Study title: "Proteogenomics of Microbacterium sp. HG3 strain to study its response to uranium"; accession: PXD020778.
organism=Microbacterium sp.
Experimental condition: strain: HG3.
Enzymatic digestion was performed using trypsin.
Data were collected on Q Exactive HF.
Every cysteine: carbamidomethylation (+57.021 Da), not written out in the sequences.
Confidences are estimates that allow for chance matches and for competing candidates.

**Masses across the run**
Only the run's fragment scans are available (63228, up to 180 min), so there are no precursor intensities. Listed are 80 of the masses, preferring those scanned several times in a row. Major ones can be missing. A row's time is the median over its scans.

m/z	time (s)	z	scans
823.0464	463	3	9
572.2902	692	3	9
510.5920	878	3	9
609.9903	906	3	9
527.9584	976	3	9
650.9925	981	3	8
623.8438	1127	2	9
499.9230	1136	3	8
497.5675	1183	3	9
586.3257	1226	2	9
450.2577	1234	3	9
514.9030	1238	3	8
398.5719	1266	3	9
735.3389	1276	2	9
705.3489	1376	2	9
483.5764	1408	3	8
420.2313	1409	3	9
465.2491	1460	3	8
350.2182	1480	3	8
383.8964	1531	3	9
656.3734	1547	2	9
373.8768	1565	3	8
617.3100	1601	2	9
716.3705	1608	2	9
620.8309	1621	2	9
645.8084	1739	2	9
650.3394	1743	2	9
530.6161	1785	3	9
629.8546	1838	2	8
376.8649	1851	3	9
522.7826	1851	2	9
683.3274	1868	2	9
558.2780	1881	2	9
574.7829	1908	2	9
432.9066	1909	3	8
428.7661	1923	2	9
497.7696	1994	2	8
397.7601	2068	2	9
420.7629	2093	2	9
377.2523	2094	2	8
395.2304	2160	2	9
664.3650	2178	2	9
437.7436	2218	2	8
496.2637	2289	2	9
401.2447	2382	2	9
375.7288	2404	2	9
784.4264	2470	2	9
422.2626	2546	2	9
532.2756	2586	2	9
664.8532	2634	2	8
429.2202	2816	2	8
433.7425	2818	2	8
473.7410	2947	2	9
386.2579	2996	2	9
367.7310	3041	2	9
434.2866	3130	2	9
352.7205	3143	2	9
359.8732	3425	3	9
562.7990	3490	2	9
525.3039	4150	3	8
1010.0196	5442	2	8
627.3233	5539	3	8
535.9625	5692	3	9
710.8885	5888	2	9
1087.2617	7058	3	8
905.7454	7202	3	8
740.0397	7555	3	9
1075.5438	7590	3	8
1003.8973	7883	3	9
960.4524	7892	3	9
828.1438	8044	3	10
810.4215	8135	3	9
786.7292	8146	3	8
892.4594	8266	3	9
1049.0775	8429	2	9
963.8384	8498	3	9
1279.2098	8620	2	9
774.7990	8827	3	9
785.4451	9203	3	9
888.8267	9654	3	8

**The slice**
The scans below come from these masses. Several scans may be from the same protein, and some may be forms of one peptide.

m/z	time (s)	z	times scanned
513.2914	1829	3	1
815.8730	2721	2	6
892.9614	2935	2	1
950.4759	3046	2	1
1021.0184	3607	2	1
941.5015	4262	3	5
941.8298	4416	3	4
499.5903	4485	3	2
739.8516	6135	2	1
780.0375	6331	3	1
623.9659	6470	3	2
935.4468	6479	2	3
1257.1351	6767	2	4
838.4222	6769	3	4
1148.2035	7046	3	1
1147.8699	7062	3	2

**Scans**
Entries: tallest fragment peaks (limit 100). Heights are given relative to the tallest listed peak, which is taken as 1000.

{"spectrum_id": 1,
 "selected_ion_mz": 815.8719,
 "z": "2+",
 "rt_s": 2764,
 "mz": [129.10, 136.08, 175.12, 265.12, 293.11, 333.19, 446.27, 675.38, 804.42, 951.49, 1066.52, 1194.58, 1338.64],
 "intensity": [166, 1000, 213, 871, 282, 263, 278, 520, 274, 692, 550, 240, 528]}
ID: YEGSQDFETQLGTR - very high
Explained peaks:
136.08,Y immonium
175.12,y1+
265.12,a2+
293.11,b2+
333.19,y3+
446.27,y4+
675.38,y6+
804.42,y7+
951.49,y8+
1066.52,y9+
1194.58,y10+
1338.64,y12+

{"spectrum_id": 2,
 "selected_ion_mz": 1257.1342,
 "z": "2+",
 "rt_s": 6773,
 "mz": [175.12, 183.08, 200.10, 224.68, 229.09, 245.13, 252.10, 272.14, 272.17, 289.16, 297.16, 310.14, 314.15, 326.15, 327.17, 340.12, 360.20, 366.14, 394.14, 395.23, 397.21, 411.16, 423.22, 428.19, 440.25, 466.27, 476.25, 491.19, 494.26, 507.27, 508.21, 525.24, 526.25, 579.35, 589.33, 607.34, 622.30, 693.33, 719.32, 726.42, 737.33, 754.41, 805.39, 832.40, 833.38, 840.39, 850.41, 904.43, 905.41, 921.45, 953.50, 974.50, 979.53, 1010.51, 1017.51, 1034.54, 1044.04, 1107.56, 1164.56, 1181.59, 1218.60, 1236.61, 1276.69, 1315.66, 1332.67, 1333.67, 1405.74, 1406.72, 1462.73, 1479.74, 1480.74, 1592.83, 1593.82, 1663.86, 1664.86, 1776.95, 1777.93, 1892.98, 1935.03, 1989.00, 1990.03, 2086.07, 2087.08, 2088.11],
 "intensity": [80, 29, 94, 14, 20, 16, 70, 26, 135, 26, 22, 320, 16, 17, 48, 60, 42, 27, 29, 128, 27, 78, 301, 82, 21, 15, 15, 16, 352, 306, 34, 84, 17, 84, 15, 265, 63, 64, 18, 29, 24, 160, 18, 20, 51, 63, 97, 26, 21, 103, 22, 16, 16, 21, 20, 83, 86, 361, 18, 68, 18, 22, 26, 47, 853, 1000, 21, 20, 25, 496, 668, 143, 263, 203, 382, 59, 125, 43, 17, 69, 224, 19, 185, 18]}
ID: AQGGNPPDIAIFPQPGLFADFANR - very high
Explained peaks:
175.12,y1+
183.08,b2-NH3+
200.10,b2+
229.09,int(GGN)
245.13,int(FP)
272.14,y2-NH3+
289.16,y2+
310.14,int(PPD)
314.15,b4+
326.15,int(GGNP)
360.20,y3+
397.21,int(PDIA)
411.16,b5-NH3+
423.22,int(PPDI)
428.19,b5+
494.26,int(PPDIA)
507.27,y4+
508.21,b6-NH3+
525.24,b6+
607.34,int(PPDIAI)
622.30,b7+
693.33,y6+
719.32,b8-H2O+
737.33,b8+
832.40,b9-H2O+
833.38,b9-NH3+
840.39,y7+
850.41,b9+
904.43,b10-NH3+
921.45,b10+
953.50,y8+
1010.51,y9+
1017.51,b11-NH3+
1034.54,b11+
1107.56,y10+
1164.56,b12-NH3+
1181.59,b12+
1218.60,y11-NH3+
1315.66,y12-NH3+
1332.67,y12+
1333.67,y12+ 13C
1406.72,b14+
1462.73,y13-NH3+
1479.74,y13+
1480.74,y13+ 13C
1592.83,y14+
1593.82,y14+ 13C
1663.86,y15+
1664.86,y15+ 13C
1776.95,y16+
1989.00,y18+
2086.07,y19+

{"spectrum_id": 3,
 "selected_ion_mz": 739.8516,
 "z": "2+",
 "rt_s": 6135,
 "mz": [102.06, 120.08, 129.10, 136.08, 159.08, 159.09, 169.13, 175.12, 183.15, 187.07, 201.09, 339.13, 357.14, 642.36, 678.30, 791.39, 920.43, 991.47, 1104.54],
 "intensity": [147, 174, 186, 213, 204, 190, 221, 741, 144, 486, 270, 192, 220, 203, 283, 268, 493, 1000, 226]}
ID: DASTLAEIGEWMR - very high
Explained peaks:
102.06,E immonium
159.08,a2+
159.09,W immonium
175.12,y1+
187.07,b2+
201.09,int(AE)
357.14,b4-H2O+
678.30,y5+
791.39,y6+
920.43,y7+
991.47,y8+
1104.54,y9+

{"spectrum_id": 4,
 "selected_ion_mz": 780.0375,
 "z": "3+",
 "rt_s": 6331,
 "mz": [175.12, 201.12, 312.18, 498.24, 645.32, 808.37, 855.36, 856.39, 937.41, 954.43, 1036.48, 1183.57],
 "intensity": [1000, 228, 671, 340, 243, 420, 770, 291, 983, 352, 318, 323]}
ID: VCHTIDEVVTFVEYFGEHR isolated at M+1 - very high
Explained peaks:
175.12,y1+
201.12,int(VT)
312.18,y2+
498.24,y4+
645.32,y5+
808.37,y6+
855.36,b7+
937.41,y7+
954.43,b8+
1036.48,y8+

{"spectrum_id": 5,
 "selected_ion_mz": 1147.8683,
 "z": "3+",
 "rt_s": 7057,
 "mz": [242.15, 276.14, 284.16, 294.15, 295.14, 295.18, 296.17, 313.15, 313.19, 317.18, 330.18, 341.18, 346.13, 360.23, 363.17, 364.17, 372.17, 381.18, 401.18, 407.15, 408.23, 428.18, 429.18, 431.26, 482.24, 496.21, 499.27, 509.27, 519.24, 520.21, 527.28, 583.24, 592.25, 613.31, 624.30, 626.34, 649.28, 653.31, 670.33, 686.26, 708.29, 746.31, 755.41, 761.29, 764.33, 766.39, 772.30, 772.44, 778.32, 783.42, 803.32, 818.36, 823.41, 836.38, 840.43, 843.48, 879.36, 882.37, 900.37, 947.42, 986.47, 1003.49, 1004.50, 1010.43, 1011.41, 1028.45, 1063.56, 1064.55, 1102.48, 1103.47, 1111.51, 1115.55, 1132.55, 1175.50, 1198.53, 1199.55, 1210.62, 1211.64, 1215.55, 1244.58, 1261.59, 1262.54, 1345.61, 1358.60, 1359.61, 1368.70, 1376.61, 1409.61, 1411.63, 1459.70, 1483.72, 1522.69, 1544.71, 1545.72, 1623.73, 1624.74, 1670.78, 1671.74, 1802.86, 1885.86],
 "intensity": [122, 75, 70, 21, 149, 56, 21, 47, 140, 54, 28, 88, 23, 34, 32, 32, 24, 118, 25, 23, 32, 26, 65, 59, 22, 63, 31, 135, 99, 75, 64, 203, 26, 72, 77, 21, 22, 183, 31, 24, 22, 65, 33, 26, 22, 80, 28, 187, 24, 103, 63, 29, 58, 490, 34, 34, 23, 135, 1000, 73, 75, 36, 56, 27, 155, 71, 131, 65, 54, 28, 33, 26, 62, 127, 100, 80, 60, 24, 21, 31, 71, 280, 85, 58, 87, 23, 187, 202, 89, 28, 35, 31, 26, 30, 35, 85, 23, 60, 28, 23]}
ID: NANEYWTKDW[Oxidation]VNYGTVDGTFYGAPLMANVK isolated at M+1 - low
Explained peaks:
360.23,y3+
429.18,b4+
431.26,y4+
592.25,b5+
755.41,y7-NH3+
761.29,b6-NH3+
772.44,y7+
778.32,b6+
843.48,y8+
879.36,b7+
1028.45,b17-NH3++
1063.56,y10+
1210.62,y11+
1262.54,b21-NH3++
1368.70,y13+
1483.72,y14+

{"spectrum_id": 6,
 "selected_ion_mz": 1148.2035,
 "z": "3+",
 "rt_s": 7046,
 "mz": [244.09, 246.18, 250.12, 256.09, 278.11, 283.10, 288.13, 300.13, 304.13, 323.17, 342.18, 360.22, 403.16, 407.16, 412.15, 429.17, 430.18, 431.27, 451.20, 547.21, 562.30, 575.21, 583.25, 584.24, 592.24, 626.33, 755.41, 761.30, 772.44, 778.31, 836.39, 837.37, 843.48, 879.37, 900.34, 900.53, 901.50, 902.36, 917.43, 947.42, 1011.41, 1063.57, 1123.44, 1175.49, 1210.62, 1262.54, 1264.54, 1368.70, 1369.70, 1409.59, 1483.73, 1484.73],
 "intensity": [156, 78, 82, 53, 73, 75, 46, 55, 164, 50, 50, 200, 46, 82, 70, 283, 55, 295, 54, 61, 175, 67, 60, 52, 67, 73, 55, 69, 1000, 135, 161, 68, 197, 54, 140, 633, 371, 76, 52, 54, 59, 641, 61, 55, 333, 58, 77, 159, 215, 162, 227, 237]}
ID: NANEYWTKDW[Oxidation]VNYGTVDGTFYGAPLMANVK isolated at M+2 - moderate; or NANEYW[Oxidation]TKDWVNYGTVDGTFYGAPLMANVK isolated at M+2 - very low
Explained peaks (best match):
244.09,int(NE)
246.18,y2+
250.12,int(NY-CO)
278.11,int(NY)
283.10,b3-NH3+
288.13,int(WT)
300.13,b3+
360.22,y3+
407.16,int(NEY)
412.15,b4-NH3+
429.17,b4+
431.27,y4+
562.30,y5+
575.21,b5-NH3+
592.24,b5+
626.33,int(PLMANV)
755.41,y7-NH3+
761.30,b6-NH3+
772.44,y7+
778.31,b6+
843.48,y8+
879.37,b7+
1063.57,y10+
1210.62,y11+
1262.54,b21-NH3++
1368.70,y13+
1369.70,y13+ 13C
1483.73,y14+
1484.73,y14+ 13C

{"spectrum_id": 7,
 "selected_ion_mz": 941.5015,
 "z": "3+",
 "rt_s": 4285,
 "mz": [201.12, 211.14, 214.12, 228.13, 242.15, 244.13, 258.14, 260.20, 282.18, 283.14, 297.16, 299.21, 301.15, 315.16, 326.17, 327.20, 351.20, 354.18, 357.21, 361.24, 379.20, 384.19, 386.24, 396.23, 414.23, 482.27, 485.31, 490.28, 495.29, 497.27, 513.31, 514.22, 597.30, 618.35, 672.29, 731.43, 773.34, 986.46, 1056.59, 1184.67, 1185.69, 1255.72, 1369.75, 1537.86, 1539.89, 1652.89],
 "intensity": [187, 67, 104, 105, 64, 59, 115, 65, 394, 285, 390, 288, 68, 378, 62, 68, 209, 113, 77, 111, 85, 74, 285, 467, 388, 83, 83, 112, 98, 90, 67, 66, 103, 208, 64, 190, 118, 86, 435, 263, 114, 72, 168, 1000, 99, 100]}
ID: VSLGGVTSANNGLDPANAKDPILQETIK - very high
Explained peaks:
201.12,int(SL)
211.14,int(PI)
214.12,int(GGV)
228.13,int(LGG)
242.15,int(LQ)
244.13,int(KD)
258.14,int(SLG)
260.20,y2+
282.18,b3-H2O+
283.14,int(PAN)
315.16,int(AKD)
327.20,int(LGGV)
354.18,int(PANA)
357.21,b4+
361.24,y3+
386.24,a5+
396.23,b5-H2O+
414.23,b5+
482.27,int(PANAK)
485.31,a6+
490.28,y4+
495.29,b6-H2O+
513.31,b6+
597.30,int(PANAKD)
618.35,y5+
731.43,y6+
1056.59,y9+
1255.72,y11+
1369.75,y12+
1537.86,y14+
1652.89,y15+

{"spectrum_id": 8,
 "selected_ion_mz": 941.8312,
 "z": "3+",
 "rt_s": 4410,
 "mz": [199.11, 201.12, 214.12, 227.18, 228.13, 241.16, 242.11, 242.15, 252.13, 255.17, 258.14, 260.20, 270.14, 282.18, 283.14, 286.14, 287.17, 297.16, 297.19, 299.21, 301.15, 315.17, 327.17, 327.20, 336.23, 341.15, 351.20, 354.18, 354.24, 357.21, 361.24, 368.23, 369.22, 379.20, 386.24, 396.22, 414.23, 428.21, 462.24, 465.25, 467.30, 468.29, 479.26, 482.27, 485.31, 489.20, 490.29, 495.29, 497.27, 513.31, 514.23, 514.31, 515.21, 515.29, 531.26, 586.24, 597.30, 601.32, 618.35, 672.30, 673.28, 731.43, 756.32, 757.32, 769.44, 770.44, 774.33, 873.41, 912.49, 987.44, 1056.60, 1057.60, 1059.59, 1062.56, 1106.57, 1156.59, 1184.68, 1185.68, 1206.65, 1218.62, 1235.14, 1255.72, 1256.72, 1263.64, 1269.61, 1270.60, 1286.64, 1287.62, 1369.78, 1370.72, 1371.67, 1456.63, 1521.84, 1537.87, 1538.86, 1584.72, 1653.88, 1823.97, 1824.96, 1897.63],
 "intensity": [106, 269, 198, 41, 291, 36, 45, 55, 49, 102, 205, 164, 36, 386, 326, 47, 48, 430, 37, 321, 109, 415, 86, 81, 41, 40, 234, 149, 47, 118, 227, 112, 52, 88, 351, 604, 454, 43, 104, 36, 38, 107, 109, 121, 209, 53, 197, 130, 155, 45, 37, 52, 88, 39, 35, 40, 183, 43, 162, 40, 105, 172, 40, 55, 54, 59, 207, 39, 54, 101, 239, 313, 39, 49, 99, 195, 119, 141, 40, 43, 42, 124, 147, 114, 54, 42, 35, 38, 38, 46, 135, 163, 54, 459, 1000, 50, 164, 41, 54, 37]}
ID: VSLGGVTSANNGLDPAN[Deamidated]AKDPILQETIK - very low; or VSLGGVTSANN[Deamidated]GLDPANAKDPILQETIK - very low
Explained peaks (best match):
214.12,int(GGV)
228.13,int(LGG)
258.14,int(SLG)
260.20,y2+
282.18,b3-H2O+
286.14,int(GLD)
315.17,int(N[Deamidated]AK)
327.20,int(LGGV)
357.21,b4+
361.24,y3+
386.24,a5+
396.22,b5-H2O+
414.23,b5+
485.31,a6+
490.29,y4+
495.29,b6-H2O+
513.31,b6+
601.32,y5-NH3+
618.35,y5+
731.43,y6+
912.49,y17++
1056.60,y9+
1057.60,y9+ 13C
1184.68,y10+
1185.68,y10+ 13C
1255.72,y11+
1256.72,y11+ 13C
1521.84,y14-NH3+
1538.86,y14+
1653.88,y15+
1823.97,y17+

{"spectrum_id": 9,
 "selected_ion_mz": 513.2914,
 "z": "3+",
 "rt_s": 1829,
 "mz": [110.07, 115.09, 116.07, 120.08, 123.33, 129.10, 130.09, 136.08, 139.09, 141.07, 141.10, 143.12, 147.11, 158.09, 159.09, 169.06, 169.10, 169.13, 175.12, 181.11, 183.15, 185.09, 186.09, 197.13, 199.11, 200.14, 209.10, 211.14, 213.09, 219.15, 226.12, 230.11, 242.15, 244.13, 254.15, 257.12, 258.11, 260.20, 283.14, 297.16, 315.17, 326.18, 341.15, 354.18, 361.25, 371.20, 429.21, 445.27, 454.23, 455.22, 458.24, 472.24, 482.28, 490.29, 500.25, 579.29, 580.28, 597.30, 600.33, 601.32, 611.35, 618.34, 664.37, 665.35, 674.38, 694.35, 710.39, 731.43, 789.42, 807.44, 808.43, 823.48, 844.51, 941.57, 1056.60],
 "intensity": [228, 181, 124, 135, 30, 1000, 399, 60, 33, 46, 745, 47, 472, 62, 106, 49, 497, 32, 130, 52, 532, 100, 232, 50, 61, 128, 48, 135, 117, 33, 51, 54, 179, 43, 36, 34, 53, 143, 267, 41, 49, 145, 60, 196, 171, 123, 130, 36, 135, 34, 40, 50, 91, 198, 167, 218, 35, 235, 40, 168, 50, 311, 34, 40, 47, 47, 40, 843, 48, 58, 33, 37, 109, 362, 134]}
Compared with scan 7, this peptide measures about 1284.63 Da lighter. Recurring here: scan 7's y2+, y3+, y4+, y5+, y6+ and y9+.
ID: PANAKDPILQETIK - very high
Explained peaks:
129.10,y1-H2O+
130.09,y1-NH3+
141.10,a2+
147.11,y1+
158.09,int(AN-CO)
169.10,b2+
183.15,int(PI-CO)
185.09,int(DP-CO)
186.09,int(AN)
200.14,int(AK)
211.14,int(PI)
213.09,int(DP)
230.11,int(QE-CO)
242.15,int(LQ)
244.13,int(KD)
257.12,int(ANA)
258.11,int(QE)
260.20,y2+
283.14,b3+
315.17,int(AKD)
354.18,b4+
361.25,y3+
429.21,int(NAKD)
472.24,int(LQET)
482.28,b5+
490.29,y4+
579.29,b6-H2O+
580.28,b6-NH3+
597.30,b6+
600.33,y5-H2O+
601.32,y5-NH3+
618.34,y5+
694.35,b7+
731.43,y6+
789.42,b8-H2O+
807.44,b8+
844.51,y7+
941.57,y8+
1056.60,y9+

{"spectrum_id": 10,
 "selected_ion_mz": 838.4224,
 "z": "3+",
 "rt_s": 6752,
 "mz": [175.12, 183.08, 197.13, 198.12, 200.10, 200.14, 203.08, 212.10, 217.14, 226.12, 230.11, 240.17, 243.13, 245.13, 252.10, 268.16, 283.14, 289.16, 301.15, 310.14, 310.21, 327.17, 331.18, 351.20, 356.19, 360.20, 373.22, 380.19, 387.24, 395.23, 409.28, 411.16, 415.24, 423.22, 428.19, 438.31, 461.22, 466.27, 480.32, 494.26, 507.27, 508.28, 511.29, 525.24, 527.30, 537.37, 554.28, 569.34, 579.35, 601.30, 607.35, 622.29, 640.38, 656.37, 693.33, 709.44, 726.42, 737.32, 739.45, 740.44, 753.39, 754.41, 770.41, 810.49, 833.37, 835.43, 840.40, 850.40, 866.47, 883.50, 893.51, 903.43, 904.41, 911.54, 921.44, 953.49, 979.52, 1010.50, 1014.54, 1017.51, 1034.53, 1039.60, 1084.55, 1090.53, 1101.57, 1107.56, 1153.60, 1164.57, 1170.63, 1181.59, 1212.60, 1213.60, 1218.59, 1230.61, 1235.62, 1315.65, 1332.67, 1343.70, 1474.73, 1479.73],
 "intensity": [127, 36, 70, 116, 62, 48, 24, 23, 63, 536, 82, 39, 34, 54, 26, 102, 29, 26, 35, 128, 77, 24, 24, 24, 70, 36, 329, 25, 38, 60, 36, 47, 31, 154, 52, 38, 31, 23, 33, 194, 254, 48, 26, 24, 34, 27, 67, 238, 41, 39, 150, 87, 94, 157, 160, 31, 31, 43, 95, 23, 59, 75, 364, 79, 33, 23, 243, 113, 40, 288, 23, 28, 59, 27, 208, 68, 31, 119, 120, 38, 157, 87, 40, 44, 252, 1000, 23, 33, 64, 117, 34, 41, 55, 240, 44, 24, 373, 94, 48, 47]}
The same neutral mass as scan 2, in a different charge state and at about the same time. Recurring here: scan 2's y4+, y6+, y7+, y8+, y9+, y10+, y12+ and y13+.
ID: AQGGNPPDIAIFPQPGLFADFANR - very high
Explained peaks:
175.12,y1+
183.08,b2-NH3+
198.12,int(PQ-CO)
200.10,b2+
212.10,int(NP)
217.14,int(FP-CO)
226.12,int(PQ)
245.13,int(FP)
268.16,int(PGL)
283.14,int(QPG)
289.16,y2+
310.14,int(PPD)
360.20,y3+
380.19,int(PQPG)
411.16,b5-NH3+
423.22,int(PPDI)
428.19,b5+
494.26,int(PPDIA)
507.27,y4+
525.24,b6+
554.28,y10++
601.30,int(PGLFAD)
607.35,int(PPDIAI)
622.29,b7+
693.33,y6+
737.32,b8+
833.37,b9-NH3+
840.40,y7+
850.40,b9+
903.43,b10-H2O+
904.41,b10-NH3+
921.44,b10+
953.49,y8+
1010.50,y9+
1034.53,b11+
1090.53,y10-NH3+
1107.56,y10+
1153.60,a12+
1164.57,b12-NH3+
1181.59,b12+
1212.60,y23-H2O++
1218.59,y11-NH3+
1235.62,y11+
1315.65,y12-NH3+
1332.67,y12+
1479.73,y13+
Further peaks fit a co-eluting peptide: MAKPVIVATQMLESMINSPVPTR, charge 3, m/z 838.45; its peaks: b2+ 203.08, b3+ 331.18, b5+ 527.30, y5+ 569.34, b6+ 640.38, y6+ 656.37, b7+ 739.45, y7+ 770.41, b8+ 810.49, y8+ 883.50, b9+ 911.54, y9+ 1014.54, b10+ 1039.60, y10+ 1101.57, b11+ 1170.63, y11+ 1230.61, y12+ 1343.70, y13+ 1474.73

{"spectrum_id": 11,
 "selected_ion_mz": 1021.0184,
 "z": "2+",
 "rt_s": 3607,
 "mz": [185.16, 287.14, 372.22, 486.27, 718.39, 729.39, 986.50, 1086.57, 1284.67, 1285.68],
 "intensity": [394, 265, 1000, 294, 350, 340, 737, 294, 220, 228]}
ID: VITNAEEAQVAWAATNPQK - high
Explained peaks:
185.16,a2+
287.14,int(TNA)
372.22,y3+
486.27,y4+
729.39,y7+
986.50,y9+
1284.67,y12+
1285.68,y12+ 13C

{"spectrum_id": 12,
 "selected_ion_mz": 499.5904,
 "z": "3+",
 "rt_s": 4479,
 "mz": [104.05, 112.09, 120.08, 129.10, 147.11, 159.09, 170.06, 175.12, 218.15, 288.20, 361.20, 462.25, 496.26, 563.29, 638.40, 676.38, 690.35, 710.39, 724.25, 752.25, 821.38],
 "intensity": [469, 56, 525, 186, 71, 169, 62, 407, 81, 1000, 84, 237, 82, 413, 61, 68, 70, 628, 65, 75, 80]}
ID: KEIFDGMLTTWR - very high
Explained peaks:
104.05,M immonium
112.09,R-NH3 immonium
120.08,F immonium
159.09,W immonium
175.12,y1+
361.20,y2+
462.25,y3+
563.29,y4+
676.38,y5+
690.35,b6+
821.38,b7+

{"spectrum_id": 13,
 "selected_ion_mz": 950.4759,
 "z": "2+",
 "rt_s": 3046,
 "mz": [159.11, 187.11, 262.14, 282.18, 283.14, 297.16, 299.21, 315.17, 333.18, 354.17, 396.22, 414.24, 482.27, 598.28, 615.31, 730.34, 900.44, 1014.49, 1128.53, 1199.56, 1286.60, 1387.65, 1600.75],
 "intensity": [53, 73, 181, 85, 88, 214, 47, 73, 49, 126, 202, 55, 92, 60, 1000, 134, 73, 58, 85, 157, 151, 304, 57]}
Compared with scan 7, this peptide measures about 922.55 Da lighter. Shared peaks include that scan's b5+. Shifted by that mass: that scan's y11+ to 333.18 (y3+ here), y14+ to 615.31 (y6+ here), y15+ to 730.34 (y7+ here).
ID: VSLGGVTSANNGLDPANAKD - very high
Explained peaks:
159.11,a2+
187.11,b2+
262.14,y2+
282.18,b3-H2O+
283.14,int(PAN)
315.17,y3-H2O+
333.18,y3+
354.17,int(PANA)
396.22,b5-H2O+
414.24,b5+
482.27,int(PANAK)
598.28,y6-NH3+
615.31,y6+
730.34,y7+
900.44,y9+
1014.49,y10+
1128.53,y11+
1199.56,y12+
1286.60,y13+
1387.65,y14+
1600.75,y17+

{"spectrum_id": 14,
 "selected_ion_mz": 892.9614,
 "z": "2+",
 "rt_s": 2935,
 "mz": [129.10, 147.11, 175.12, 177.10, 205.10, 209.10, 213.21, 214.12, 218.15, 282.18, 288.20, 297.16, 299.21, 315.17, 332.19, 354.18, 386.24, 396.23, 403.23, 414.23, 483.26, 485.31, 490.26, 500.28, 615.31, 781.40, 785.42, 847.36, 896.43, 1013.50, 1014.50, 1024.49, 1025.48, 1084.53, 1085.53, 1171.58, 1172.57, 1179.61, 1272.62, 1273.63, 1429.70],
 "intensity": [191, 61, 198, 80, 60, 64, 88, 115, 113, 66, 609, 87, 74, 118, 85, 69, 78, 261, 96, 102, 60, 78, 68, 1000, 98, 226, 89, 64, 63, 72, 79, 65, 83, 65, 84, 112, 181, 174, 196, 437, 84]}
Against scan 13, this peptide measures about 115.03 Da lighter. Recurring here: that scan's b5+. Shifted by that mass: that scan's y2+ to 147.11 (y1+ here), y3+ to 218.15 (y2+ here), y6+ to 500.28 (y5+ here), y7+ to 615.31 (y6+ here), y9+ to 785.42 (y8+ here).
ID: VSLGGVTSANNGLDPANAK - very high
Explained peaks:
129.10,y1-H2O+
147.11,y1+
214.12,int(GGV)
218.15,y2+
282.18,b3-H2O+
315.17,y3-NH3+
332.19,y3+
354.18,int(PANA)
386.24,a5+
396.23,b5-H2O+
403.23,y4+
414.23,b5+
483.26,y5-NH3+
500.28,y5+
615.31,y6+
785.42,y8+
1013.50,y10+
1014.50,y10+ 13C
1084.53,y11+
1085.53,y11+ 13C
1171.58,y12+
1272.62,y13+

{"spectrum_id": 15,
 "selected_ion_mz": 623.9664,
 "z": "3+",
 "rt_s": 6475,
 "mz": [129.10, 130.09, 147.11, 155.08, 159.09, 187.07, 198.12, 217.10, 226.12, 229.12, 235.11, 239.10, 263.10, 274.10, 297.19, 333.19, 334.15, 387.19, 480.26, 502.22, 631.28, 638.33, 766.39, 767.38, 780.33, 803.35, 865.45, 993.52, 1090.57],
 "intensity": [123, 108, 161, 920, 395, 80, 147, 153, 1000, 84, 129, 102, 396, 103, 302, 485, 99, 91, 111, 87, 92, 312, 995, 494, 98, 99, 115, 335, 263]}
ID: FDASDLMPGAVGAGTFWK - very high
Explained peaks:
129.10,y1-H2O+
130.09,y1-NH3+
147.11,y1+
155.08,int(PG)
159.09,W immonium
187.07,int(DA)
226.12,int(PGA)
229.12,int(DL)
235.11,a2+
263.10,b2+
274.10,int(DAS)
333.19,y2+
387.19,int(ASDL)
480.26,y3+
631.28,b6-H2O+
638.33,y5+
766.39,y7+
780.33,b7+
865.45,y8+
993.52,y10+
1090.57,y11+

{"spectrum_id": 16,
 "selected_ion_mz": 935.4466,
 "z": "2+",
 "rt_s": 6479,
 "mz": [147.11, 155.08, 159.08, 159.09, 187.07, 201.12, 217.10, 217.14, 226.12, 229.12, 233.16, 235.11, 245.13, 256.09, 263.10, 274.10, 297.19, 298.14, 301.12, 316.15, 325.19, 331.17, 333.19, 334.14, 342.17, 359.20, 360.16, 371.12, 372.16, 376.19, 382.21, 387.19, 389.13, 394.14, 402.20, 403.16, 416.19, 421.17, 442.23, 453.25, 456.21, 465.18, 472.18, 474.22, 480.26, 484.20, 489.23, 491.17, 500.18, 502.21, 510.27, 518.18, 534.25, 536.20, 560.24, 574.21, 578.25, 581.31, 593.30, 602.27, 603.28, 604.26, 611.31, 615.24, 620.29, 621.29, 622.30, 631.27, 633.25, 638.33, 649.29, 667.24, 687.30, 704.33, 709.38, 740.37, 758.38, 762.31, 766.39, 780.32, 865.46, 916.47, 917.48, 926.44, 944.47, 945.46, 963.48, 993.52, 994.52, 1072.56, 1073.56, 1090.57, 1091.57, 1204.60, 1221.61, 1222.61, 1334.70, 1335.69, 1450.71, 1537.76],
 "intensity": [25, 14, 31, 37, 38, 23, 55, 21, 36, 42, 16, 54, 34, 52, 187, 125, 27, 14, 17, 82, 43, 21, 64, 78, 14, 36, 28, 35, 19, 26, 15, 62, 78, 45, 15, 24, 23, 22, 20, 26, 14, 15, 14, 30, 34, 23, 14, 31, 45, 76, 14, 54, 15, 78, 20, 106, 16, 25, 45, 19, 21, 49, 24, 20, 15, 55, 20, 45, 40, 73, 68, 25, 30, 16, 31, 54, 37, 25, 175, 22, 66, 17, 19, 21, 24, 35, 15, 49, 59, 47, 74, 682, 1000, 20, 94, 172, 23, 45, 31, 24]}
Same neutral mass as scan 15, in a different charge state and at about the same time. Recurring here: that scan's y1+, y2+, y3+, y5+, y7+, y8+, y10+ and y11+.
ID: FDASDLMPGAVGAGTFWK - very high
Explained peaks:
147.11,y1+
159.09,W immonium
226.12,int(PGA)
235.11,a2+
256.09,int(DAS-H2O)
263.10,b2+
274.10,int(DAS)
298.14,int(SDL-H2O)
316.15,int(SDL)
325.19,int(PGAV)
333.19,y2+
334.14,b3+
360.16,int(DLM)
382.21,int(PGAVG)
387.19,int(ASDL)
389.13,int(DASD)
403.16,b4-H2O+
421.17,b4+
453.25,int(PGAVGA)
480.26,y3+
536.20,b5+
581.31,y4+
611.31,y12++
621.29,a6+
631.27,b6-H2O+
638.33,y5+
649.29,b6+
762.31,b7-H2O+
766.39,y7+
780.32,b7+
865.46,y8+
926.44,parent-H2O++
993.52,y10+
994.52,y10+ 13C
1072.56,y11-H2O+
1090.57,y11+
1221.61,y12+
1334.70,y13+

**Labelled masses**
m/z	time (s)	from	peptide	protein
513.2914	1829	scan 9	PANAKDPILQETIK	Extracellular solute-binding protein (A0AAJ5V9D1)
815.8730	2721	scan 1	YEGSQDFETQLGTR	Extracellular solute-binding protein (A0AAJ5V9D1)
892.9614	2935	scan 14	VSLGGVTSANNGLDPANAK	Extracellular solute-binding protein (A0AAJ5V9D1)
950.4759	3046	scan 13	VSLGGVTSANNGLDPANAKD	Extracellular solute-binding protein (A0AAJ5V9D1)
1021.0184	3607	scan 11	VITNAEEAQVAWAATNPQK	-
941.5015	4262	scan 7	VSLGGVTSANNGLDPANAKDPILQETIK	Extracellular solute-binding protein (A0AAJ5V9D1)
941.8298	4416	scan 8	VSLGGVTSANNGLDPAN[Deamidated]AKDPILQETIK (only a guess)	Extracellular solute-binding protein (A0AAJ5V9D1), if the peptide is right
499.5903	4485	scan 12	KEIFDGMLTTWR	-
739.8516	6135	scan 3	DASTLAEIGEWMR	-
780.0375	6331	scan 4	VCHTIDEVVTFVEYFGEHR isolated at M+1	-
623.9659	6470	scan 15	FDASDLMPGAVGAGTFWK	Extracellular solute-binding protein (A0AAJ5V9D1)
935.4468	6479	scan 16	FDASDLMPGAVGAGTFWK	Extracellular solute-binding protein (A0AAJ5V9D1)
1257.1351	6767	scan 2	AQGGNPPDIAIFPQPGLFADFANR	Extracellular solute-binding protein (A0AAJ5V9D1)
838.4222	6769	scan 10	AQGGNPPDIAIFPQPGLFADFANR	Extracellular solute-binding protein (A0AAJ5V9D1)
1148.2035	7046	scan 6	NANEYWTKDW[Oxidation]VNYGTVDGTFYGAPLMANVK isolated at M+2 (site uncertain)	Extracellular solute-binding protein (A0AAJ5V9D1)
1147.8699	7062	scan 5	NANEYWTKDW[Oxidation]VNYGTVDGTFYGAPLMANVK isolated at M+1 (uncertain)	Extracellular solute-binding protein (A0AAJ5V9D1), if the peptide is right

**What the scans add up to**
- Scans 1, 2, 6, 7, 9, 10, 13, 14, 15 and 16: 8 peptides of Extracellular solute-binding protein (PWF71_13310, A0AAJ5V9D1, Microbacterium maritypicum). These scans cover residues 76-113, 126-155, 358-385 and 396-413 of its 438 residues. Scans 5 and 8 may belong here too.